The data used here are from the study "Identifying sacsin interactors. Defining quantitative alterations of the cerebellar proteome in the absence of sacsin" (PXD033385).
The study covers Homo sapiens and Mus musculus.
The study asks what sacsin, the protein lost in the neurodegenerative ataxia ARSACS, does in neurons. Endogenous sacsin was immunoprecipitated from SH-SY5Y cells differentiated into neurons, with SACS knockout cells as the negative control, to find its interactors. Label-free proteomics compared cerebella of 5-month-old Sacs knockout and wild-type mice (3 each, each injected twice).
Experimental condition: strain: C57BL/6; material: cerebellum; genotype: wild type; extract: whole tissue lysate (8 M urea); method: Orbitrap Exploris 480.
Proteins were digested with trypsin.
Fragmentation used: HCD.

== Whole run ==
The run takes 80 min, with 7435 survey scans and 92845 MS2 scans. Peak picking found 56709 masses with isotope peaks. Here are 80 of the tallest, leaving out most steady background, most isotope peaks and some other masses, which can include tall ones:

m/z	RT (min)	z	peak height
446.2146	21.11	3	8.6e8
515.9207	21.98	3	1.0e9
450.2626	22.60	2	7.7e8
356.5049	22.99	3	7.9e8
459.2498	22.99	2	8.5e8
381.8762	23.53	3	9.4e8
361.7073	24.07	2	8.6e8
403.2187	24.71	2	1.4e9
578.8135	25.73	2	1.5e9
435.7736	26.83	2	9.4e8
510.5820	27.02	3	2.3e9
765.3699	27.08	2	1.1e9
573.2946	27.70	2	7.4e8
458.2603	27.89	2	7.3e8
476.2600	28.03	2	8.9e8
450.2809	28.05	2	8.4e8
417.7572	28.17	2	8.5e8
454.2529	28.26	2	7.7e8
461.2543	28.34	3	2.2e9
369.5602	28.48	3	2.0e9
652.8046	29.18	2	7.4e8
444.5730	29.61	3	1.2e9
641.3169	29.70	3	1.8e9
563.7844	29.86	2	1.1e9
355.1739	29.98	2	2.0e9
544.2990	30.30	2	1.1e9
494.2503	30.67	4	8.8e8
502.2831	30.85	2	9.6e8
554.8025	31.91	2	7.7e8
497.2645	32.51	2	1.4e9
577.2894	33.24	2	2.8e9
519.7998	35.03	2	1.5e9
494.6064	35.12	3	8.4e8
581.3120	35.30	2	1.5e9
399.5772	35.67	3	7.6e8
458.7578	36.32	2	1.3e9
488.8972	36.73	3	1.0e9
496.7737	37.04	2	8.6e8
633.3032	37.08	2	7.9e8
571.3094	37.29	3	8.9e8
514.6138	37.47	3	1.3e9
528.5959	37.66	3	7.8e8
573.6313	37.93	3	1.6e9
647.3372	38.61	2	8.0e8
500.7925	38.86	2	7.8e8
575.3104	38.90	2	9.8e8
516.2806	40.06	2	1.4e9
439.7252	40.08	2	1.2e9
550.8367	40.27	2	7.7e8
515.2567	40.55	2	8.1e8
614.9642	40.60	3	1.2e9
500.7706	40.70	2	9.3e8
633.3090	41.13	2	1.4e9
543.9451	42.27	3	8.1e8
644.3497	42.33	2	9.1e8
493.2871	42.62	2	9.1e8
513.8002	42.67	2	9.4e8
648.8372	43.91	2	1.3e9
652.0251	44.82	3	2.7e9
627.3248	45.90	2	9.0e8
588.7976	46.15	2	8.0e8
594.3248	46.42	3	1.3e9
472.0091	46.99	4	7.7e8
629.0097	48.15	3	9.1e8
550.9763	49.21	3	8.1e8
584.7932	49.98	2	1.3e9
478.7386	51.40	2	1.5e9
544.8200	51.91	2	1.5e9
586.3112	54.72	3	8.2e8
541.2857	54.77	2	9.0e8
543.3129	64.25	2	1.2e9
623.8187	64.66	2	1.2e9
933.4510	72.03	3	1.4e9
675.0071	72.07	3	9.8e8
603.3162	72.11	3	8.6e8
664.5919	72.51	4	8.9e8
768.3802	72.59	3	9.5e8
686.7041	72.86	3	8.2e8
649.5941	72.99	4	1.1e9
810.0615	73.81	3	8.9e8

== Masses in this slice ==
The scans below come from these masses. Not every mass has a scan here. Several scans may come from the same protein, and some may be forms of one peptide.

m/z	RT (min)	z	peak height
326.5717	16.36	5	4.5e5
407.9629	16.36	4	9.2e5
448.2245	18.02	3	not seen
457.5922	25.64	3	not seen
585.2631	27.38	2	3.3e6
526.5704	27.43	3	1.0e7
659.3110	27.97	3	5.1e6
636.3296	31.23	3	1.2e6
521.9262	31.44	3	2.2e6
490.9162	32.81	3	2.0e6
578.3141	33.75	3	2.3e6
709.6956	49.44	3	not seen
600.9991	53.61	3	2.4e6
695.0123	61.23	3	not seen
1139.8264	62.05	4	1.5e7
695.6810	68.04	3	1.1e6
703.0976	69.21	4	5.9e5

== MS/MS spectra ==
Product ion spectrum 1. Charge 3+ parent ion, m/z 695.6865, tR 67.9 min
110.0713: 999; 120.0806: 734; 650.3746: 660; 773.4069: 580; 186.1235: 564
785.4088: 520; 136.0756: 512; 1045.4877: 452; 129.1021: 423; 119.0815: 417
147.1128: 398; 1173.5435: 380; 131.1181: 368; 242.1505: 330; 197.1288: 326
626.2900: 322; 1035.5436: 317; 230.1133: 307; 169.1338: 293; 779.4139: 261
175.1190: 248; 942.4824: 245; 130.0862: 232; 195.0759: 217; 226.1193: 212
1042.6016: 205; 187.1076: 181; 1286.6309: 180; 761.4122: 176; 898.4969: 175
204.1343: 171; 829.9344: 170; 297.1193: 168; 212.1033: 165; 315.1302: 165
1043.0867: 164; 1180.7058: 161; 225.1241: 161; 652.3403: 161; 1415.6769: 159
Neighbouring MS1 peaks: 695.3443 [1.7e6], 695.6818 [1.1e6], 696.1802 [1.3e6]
Best match: LQSVLEEIQCYEPQLHR
How sure: high, 99%
Runners-up: none in contention
Labelled peaks: imm. H 110.0713 | imm. Y 136.0756 | y1 175.1190 | b2-NH3 225.1241 | b2 242.1505 | y5 650.3746 | y6-H2O 761.4122 | y6 779.4139 | y7 942.4824 | y8 1045.4877 | y9 1173.5435 | y10 1286.6309 | y11 1415.6769

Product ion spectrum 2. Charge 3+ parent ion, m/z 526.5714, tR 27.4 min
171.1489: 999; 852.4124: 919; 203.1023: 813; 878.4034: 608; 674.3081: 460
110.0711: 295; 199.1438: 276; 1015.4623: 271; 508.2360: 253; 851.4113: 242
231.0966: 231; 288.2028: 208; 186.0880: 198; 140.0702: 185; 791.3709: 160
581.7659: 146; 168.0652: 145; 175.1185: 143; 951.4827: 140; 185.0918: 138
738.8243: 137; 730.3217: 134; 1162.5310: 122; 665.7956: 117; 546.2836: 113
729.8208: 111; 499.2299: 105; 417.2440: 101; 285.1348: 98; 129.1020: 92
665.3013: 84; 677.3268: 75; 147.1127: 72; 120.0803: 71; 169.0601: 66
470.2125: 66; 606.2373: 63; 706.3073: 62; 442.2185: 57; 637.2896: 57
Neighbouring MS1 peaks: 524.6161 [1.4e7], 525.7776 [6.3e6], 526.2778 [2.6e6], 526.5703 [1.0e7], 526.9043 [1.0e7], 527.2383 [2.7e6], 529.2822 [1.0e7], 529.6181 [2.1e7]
Best match: TEGQFHSNMEELR
How sure: high, 99%
Runners-up: none in contention
Labelled peaks: imm. H 110.0711 | imm. F 120.0803 | y1 175.1185 | internal GQ 186.0880 | a2 203.1023 | b2 231.0966 | internal FH 285.1348 | y2 288.2028 | y3 417.2440 | internal GQFH 470.2125 | y8-H2O 2+ 499.2299 | y8 2+ 508.2360 | y4 546.2836 | y9 2+ 581.7659 | y10-NH3 2+ 637.2896 | y11-H2O 2+ 665.3013 | y11-NH3 2+ 665.7956 | y11 2+ 674.3081 | y5 677.3268 | y12-H2O 2+ 729.8208 | y12-NH3 2+ 730.3217 | y12 2+ 738.8243 | y6 791.3709 | y7 878.4034 | y8 1015.4623 | y9 1162.5310

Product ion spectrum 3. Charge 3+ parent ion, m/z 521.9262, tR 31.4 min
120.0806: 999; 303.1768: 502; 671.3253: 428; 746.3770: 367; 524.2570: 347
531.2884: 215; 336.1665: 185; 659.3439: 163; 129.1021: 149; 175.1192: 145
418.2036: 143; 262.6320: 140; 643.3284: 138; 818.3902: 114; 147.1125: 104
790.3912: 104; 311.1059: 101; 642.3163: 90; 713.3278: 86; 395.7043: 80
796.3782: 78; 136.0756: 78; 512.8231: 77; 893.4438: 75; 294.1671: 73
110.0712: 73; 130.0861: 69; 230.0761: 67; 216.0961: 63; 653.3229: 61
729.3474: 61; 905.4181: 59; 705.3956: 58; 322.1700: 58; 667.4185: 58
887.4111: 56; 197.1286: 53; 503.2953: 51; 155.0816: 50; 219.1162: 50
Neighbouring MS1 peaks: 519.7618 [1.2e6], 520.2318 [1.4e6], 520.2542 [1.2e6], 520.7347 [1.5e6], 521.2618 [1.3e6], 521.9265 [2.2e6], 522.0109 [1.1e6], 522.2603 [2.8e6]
Best match: RHTEFFSQLDQR
How sure: high, 99%
Runners-up: none in contention
Labelled peaks: imm. H 110.0712 | imm. F 120.0806 | y1 175.1192 | internal SQ 216.0961 | b4 2+ 262.6320 | b2 294.1671 | y2 303.1768 | b5 2+ 336.1665 | y3 418.2036 | b4 524.2570 | y4 531.2884 | y5-NH3 642.3163 | a5 643.3284 | y5 659.3439 | b5 671.3253 | y6-NH3 729.3474 | y6 746.3770 | b6 818.3902 | b7-H2O 887.4111 | y7 893.4438 | b7 905.4181

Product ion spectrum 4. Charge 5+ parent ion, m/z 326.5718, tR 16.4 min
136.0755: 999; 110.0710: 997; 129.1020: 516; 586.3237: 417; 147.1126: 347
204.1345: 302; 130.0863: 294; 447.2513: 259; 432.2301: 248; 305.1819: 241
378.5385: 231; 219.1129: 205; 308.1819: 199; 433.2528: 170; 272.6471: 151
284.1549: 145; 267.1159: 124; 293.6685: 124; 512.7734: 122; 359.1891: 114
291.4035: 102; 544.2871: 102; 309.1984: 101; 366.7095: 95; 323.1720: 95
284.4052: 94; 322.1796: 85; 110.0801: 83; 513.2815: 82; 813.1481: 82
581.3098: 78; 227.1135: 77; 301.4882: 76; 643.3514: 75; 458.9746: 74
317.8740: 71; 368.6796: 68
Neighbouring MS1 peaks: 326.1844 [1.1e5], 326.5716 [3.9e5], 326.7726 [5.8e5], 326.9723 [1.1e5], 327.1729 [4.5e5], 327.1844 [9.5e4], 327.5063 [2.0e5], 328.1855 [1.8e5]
Best match: SRKGDVLHMHYTGK
How sure: high, 99%
Runners-up: none in contention
Labelled peaks: imm. H 110.0710 | y1-H2O 129.1020 | y1-NH3 130.0863 | imm. Y 136.0755 | y1 147.1126 | y2 204.1345 | b2-NH3 227.1135 | b5 2+ 272.6471 | y3 305.1819 | b6 2+ 322.1796 | parent-NH3 5+ 323.1720 | y6 2+ 368.6796 | b8 2+ 447.2513 | b9 2+ 512.7734 | b5 544.2871 | b10 2+ 581.3098 | b6 643.3514

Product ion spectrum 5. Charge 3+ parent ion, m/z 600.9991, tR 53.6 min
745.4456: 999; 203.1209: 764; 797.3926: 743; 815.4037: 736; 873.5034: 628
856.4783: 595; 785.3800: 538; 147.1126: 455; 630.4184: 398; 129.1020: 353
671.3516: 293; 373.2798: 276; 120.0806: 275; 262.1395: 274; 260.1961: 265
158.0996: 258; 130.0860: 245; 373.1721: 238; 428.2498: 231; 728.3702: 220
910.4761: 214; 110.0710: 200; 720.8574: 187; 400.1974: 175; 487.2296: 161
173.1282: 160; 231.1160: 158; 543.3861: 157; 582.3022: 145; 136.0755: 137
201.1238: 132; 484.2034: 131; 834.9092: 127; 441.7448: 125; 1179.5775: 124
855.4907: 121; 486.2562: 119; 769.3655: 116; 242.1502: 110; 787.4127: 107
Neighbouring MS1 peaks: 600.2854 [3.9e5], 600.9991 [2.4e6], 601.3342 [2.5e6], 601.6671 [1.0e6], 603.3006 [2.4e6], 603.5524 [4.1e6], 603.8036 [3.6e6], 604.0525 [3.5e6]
Best match: VYHSLAGSLQDSGILLK
How sure: high, 99%
Runners-up: none in contention
Labelled peaks: imm. H 110.0710 | y1-H2O 129.1020 | y1-NH3 130.0860 | imm. Y 136.0755 | y1 147.1126 | internal SL-CO 173.1282 | internal SL 201.1238 | internal LQ 242.1502 | y2 260.1961 | internal DSGI 373.1721 | y3 373.2798 | b3 400.1974 | y8-H2O 2+ 428.2498 | b4 487.2296 | y5 543.3861 | b5-H2O 582.3022 | y6 630.4184 | b6 671.3516 | b7 728.3702 | y7 745.4456 | a8 787.4127 | b8-H2O 797.3926 | b8 815.4037 | y8-H2O 855.4907 | y8-NH3 856.4783 | y8 873.5034 | b9-H2O 910.4761

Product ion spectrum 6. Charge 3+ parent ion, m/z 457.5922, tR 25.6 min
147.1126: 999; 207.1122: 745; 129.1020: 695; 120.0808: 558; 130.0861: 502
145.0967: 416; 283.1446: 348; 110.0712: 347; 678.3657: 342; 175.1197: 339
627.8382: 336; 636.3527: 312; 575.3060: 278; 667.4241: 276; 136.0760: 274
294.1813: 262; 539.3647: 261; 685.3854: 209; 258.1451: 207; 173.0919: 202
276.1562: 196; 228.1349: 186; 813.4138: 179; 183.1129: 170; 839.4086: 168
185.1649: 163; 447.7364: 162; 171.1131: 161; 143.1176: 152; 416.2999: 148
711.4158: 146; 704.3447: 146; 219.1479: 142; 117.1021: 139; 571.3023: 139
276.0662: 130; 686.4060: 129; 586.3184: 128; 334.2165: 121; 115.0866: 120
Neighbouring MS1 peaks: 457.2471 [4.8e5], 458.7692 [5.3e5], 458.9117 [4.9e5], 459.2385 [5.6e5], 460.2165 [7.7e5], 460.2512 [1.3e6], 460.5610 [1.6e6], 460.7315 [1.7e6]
Best match: VLRVAQEGLEEK
How sure: high, 99%
Runners-up: none in contention
Labelled peaks: y1-H2O 129.1020 | y1-NH3 130.0861 | y1 147.1126 | a2 185.1649 | y2-H2O 258.1451 | y2 276.1562 | b6 2+ 334.2165 | b5 539.3647 | y10-NH3 2+ 571.3023 | y5 575.3060 | y11-NH3 2+ 627.8382 | y11 2+ 636.3527 | b6 667.4241 | y6 704.3447

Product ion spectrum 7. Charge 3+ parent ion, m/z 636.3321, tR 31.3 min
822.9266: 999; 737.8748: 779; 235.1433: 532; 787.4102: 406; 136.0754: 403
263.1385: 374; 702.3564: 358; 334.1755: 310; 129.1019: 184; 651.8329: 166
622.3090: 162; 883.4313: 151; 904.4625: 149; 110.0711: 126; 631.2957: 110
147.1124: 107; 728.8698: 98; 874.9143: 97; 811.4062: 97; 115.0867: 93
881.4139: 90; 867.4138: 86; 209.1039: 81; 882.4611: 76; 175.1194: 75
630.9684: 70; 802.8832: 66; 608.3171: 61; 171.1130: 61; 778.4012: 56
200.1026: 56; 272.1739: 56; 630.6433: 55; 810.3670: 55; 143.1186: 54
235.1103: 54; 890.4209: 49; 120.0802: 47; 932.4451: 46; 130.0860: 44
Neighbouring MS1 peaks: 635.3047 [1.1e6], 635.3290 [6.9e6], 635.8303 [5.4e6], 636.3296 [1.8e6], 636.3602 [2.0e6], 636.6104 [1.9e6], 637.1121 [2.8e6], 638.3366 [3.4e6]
Best match: VYAVATSTNTPC[Carbamidomethyl]TRIPR
How sure: high, 99%
Runners-up: none in contention
Labelled peaks: imm. Y 136.0754 | internal AV-CO 143.1186 | internal AV 171.1130 | y1 175.1194 | a2 235.1433 | b2 263.1385 | y2 272.1739 | b3 334.1755 | y10 2+ 608.3171 | y11 2+ 651.8329 | y12 2+ 702.3564 | y13-H2O 2+ 728.8698 | y13 2+ 737.8748 | y14-H2O 2+ 778.4012 | y14 2+ 787.4102 | y15 2+ 822.9266 | y7-NH3 882.4611 | b9-NH3 890.4209 | y16 2+ 904.4625

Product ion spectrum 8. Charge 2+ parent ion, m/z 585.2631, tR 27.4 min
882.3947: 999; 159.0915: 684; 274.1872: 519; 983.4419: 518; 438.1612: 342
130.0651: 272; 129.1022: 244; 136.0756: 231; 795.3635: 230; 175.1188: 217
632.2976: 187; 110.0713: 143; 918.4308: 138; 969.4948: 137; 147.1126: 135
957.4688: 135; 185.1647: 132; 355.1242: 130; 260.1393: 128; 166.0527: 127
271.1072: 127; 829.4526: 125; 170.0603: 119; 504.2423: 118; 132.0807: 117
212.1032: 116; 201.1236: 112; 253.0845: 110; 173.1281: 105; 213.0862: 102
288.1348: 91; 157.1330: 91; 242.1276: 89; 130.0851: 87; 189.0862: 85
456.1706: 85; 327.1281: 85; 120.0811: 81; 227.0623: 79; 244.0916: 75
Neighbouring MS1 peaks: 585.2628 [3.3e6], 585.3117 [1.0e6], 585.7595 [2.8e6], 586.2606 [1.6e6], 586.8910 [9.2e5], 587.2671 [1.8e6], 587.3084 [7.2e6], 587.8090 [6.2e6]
Best match: WTSYQDDVR
How sure: high, 99%
Runners-up: none in contention
Labelled peaks: imm. Y 136.0756 | imm. W 159.0915 | y1 175.1188 | internal TS 189.0862 | internal QD 244.0916 | a2 260.1393 | y2 274.1872 | b2 288.1348 | y4 504.2423 | y5 632.2976 | y6 795.3635 | y7 882.3947 | y8 983.4419

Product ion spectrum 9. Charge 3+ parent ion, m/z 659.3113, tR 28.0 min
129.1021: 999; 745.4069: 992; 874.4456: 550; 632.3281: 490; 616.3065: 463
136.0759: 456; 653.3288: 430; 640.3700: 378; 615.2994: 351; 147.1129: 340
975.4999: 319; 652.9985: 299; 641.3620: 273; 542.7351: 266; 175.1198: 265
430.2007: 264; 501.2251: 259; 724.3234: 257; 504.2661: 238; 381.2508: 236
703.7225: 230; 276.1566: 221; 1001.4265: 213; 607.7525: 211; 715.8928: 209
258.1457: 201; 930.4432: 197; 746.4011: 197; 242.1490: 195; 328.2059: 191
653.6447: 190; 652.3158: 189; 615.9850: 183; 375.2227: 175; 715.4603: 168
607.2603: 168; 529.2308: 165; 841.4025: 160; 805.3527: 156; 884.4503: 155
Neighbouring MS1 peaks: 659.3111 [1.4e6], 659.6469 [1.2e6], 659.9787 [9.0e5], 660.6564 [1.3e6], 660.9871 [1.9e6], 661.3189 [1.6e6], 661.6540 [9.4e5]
Best match: VKDHEDYNTELQEVEK
How sure: high, 99%
Runners-up: none in contention
Labelled peaks: y1-H2O 129.1021 | imm. Y 136.0759 | y1 147.1129 | internal LQ 242.1490 | y2-H2O 258.1457 | y2 276.1566 | y3 375.2227 | b8 2+ 501.2251 | y4 504.2661 | b9-H2O 2+ 542.7351 | b10-H2O 2+ 607.2603 | b10-NH3 2+ 607.7525 | y5-NH3 615.2994 | y5 632.3281 | parent-NH3 3+ 653.6447 | b6 724.3234 | y6 745.4069 | y7 874.4456 | y8 975.4999 | b8 1001.4265

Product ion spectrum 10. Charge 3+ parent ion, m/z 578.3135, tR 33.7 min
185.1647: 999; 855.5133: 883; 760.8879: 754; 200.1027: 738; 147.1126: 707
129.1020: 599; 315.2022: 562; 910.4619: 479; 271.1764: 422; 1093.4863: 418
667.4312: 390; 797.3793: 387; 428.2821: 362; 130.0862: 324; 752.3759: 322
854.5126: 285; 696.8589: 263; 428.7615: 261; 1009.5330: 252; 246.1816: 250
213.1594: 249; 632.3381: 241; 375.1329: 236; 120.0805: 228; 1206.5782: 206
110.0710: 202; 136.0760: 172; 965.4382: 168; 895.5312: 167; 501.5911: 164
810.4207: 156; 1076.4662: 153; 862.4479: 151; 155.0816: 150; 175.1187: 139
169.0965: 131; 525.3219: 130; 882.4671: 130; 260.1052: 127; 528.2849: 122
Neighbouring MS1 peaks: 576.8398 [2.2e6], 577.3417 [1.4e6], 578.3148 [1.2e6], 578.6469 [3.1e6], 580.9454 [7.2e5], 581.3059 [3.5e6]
Best match: LVQESSNRLYDLPAK
How sure: high, 99%
Runners-up: none in contention
Labelled peaks: y1-H2O 129.1020 | y1-NH3 130.0862 | imm. Y 136.0760 | y1 147.1126 | internal PA 169.0965 | a2 185.1647 | b2 213.1594 | y3 315.2022 | y4 428.2821 | y11 2+ 632.3381 | y12 2+ 696.8589 | y13-NH3 2+ 752.3759 | y13 2+ 760.8879 | y14 2+ 810.4207 | b9-H2O 1009.5330

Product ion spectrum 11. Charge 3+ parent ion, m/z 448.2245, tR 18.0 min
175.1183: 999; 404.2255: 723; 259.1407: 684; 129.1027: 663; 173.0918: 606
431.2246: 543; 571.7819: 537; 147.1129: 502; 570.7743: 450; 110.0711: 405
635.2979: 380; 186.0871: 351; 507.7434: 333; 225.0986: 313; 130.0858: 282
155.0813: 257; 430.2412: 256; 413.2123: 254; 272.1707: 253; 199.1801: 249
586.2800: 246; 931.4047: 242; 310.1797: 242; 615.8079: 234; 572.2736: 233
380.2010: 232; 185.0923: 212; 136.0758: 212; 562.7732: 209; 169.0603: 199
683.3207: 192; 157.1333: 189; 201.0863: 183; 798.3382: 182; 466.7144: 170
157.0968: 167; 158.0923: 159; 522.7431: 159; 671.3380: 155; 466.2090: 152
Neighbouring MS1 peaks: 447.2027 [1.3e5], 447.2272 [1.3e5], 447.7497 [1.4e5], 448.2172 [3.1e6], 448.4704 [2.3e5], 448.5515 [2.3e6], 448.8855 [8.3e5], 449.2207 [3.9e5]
Best match: GQLLSEESHSAGK
How sure: fairly high, 90%
Runners-up: none in contention
Labelled peaks: imm. H 110.0711 | y1-H2O 129.1027 | y1-NH3 130.0858 | y1 147.1129 | a2 158.0923 | b2-NH3 169.0603 | y4-NH3 2+ 173.0918 | b2 186.0871 | y9 2+ 466.2090 | y9 2+ M+1 466.7144 | y11-NH3 2+ 570.7743 | y9 931.4047

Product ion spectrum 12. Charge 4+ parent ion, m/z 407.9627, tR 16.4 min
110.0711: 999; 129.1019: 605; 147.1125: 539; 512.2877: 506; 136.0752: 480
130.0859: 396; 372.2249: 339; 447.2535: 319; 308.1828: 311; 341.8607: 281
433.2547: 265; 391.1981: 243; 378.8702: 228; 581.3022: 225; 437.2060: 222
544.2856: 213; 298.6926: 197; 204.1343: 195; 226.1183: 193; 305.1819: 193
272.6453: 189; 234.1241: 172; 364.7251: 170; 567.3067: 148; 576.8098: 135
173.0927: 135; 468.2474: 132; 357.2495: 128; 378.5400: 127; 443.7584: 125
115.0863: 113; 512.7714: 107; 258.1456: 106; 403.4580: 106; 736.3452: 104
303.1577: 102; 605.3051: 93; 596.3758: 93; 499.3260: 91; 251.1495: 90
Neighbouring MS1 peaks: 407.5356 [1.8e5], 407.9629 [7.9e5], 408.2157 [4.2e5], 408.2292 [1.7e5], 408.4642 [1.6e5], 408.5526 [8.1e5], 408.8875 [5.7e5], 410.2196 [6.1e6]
Same neutral mass as scan 4, in a different charge state and at about the same time. The peaks in common include that scan's b5, b5 2+, b8 2+, b9 2+, b10 2+, y1, y2 and y3.
Best match: SRKGDVLHMHYTGK
How sure: high, 99%
Runners-up: none in contention
Labelled peaks: imm. H 110.0711 | y1-H2O 129.1019 | y1-NH3 130.0859 | imm. Y 136.0752 | y1 147.1125 | y2 204.1343 | internal LH 251.1495 | b5 2+ 272.6453 | y5 2+ 303.1577 | y3 305.1819 | parent-H2O 4+ 403.4580 | y7 2+ 437.2060 | b8 2+ 447.2535 | y4 468.2474 | b9 2+ 512.7714 | b5 544.2856 | b10 2+ 581.3022 | y5 605.3051 | y6 736.3452

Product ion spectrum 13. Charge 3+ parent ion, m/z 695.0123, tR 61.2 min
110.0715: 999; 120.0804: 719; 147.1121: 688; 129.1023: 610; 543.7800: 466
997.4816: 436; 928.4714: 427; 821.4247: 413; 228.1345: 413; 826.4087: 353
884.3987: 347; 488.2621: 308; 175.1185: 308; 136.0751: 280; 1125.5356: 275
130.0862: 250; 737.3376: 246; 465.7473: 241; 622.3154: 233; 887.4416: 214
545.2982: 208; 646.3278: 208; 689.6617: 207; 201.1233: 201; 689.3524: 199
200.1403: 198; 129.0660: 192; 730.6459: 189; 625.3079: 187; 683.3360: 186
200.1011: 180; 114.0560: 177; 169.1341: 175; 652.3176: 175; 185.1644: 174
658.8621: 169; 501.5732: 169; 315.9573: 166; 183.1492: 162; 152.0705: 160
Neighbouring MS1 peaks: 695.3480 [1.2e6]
Best match: FRVFVDGHQLFDFYHR
How sure: fairly high, 90%
Runners-up: none in contention
Labelled peaks: imm. H 110.0715 | imm. F 120.0804 | imm. Y 136.0751 | y1 175.1185 | b9 2+ 543.7800 | y4 622.3154 | parent-NH3 3+ 689.3524 | y5 737.3376 | b7 821.4247 | y6 884.3987 | y7 997.4816 | y8 1125.5356

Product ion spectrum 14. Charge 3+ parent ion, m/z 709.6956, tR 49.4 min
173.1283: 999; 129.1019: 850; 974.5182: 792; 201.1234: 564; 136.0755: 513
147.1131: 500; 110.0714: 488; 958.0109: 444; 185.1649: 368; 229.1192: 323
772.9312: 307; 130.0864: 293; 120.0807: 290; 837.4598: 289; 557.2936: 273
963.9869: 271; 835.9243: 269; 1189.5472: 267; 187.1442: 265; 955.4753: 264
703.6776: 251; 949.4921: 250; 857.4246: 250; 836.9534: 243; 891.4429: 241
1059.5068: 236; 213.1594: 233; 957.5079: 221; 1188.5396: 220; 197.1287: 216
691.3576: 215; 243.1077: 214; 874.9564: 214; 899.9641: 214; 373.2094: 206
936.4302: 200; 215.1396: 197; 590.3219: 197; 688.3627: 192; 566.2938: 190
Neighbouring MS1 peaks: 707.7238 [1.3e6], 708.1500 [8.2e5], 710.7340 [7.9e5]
Best match: SLQQMVLSHEPSVTSVQEK
How sure: fairly high, 90%
Runners-up: none in contention
Labelled peaks: imm. H 110.0714 | y1-H2O 129.1019 | y1-NH3 130.0864 | y1 147.1131 | a2 173.1283 | internal VL-CO 185.1649 | b2 201.1234 | internal VL 213.1594 | y5 590.3219 | y6 691.3576 | y15 2+ 835.9243 | y16-NH3 2+ 891.4429 | y16 2+ 899.9641 | y17-NH3 2+ 955.4753 | y17 2+ 963.9869 | y9 974.5182

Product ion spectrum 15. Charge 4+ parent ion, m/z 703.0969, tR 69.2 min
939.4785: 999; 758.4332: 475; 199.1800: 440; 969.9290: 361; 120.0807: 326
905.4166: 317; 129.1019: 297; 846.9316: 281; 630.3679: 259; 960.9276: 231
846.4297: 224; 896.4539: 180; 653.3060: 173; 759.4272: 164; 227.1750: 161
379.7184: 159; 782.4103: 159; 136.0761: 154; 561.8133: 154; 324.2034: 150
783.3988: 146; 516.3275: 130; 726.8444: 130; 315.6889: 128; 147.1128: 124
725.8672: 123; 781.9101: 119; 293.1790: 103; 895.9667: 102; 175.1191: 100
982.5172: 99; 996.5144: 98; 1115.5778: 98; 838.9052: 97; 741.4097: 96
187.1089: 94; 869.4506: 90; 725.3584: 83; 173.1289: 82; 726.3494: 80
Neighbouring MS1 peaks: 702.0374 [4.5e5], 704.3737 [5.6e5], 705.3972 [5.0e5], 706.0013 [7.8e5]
Best match: LRVFNQLEDELNSHEHELC[Carbamidomethyl]WLK
How sure: fairly high, 90%
Runners-up: none in contention
Labelled peaks: imm. F 120.0807 | y1-H2O 129.1019 | y1 147.1128 | b5 2+ 315.6889 | b6 2+ 379.7184 | b4 516.3275 | b5 630.3679 | y11 2+ 726.8444 | b6-NH3 741.4097 | b6 758.4332 | y13-H2O 2+ 838.9052 | y14 2+ 905.4166 | y15-H2O 2+ 960.9276 | y15 2+ 969.9290 | b9 1115.5778

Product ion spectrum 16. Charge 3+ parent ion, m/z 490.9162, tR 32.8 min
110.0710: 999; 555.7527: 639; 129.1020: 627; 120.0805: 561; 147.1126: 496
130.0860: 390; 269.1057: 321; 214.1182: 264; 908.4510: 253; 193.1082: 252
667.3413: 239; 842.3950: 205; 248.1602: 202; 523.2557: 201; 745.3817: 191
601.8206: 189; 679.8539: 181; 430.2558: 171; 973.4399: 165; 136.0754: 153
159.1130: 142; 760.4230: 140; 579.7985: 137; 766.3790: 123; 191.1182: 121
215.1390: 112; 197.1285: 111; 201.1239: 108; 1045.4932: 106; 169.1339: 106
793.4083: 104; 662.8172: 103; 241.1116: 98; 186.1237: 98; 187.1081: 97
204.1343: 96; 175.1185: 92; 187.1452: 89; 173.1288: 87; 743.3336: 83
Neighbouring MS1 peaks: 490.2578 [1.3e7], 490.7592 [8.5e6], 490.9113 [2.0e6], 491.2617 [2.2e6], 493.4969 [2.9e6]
Best match: HMVDEIRNDITK
How sure: high, 99%
Runners-up: none in contention
Labelled peaks: imm. H 110.0710 | y1-H2O 129.1020 | y1-NH3 130.0860 | y1 147.1126 | internal IT-CO 187.1452 | internal IT-H2O 197.1285 | internal IT 215.1390 | a2 241.1116 | y2 248.1602 | b2 269.1057 | y7 2+ 430.2558 | b9 2+ 555.7527 | y10 2+ 601.8206 | b11 2+ 662.8172 | y11 2+ 667.3413

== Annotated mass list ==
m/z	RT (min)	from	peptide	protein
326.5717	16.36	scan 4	SRKGDVLHMHYTGK	Fkbp2
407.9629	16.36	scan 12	SRKGDVLHMHYTGK	Fkbp2
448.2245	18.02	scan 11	GQLLSEESHSAGK	Syne1
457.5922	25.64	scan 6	VLRVAQEGLEEK	Syne1
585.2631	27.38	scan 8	WTSYQDDVR	Syne1
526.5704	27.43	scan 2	TEGQFHSNMEELR	Syne1
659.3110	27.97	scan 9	VKDHEDYNTELQEVEK	Syne1
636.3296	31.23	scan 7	VYAVATSTNTPC[Carbamidomethyl]TRIPR	Cpsf1
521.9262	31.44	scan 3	RHTEFFSQLDQR	Syne1
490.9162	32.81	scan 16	HMVDEIRNDITK	Syne1
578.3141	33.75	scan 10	LVQESSNRLYDLPAK	Syne1
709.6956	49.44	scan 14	SLQQMVLSHEPSVTSVQEK	Syne1
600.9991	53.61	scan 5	VYHSLAGSLQDSGILLK	Syne1
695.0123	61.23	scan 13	FRVFVDGHQLFDFYHR	Lgalsl
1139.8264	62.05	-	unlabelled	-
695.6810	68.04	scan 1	LQSVLEEIQCYEPQLHR	Syne1
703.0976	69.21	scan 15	LRVFNQLEDELNSHEHELC[Carbamidomethyl]WLK	Syne1

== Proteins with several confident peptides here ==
- Scans 1, 2, 3, 5, 6, 8, 9, 10, 11, 14, 15 and 16: 12 peptides of Nesprin-1 (Syne1, Q6ZWR6). These scans cover residues 942-953, 962-973, 1165-1176, 2016-2037, 2579-2591, 3193-3207, 3214-3230, 3389-3397, 3859-3877, 3919-3934, 4815-4831 and 5039-5051 of its 8799 residues.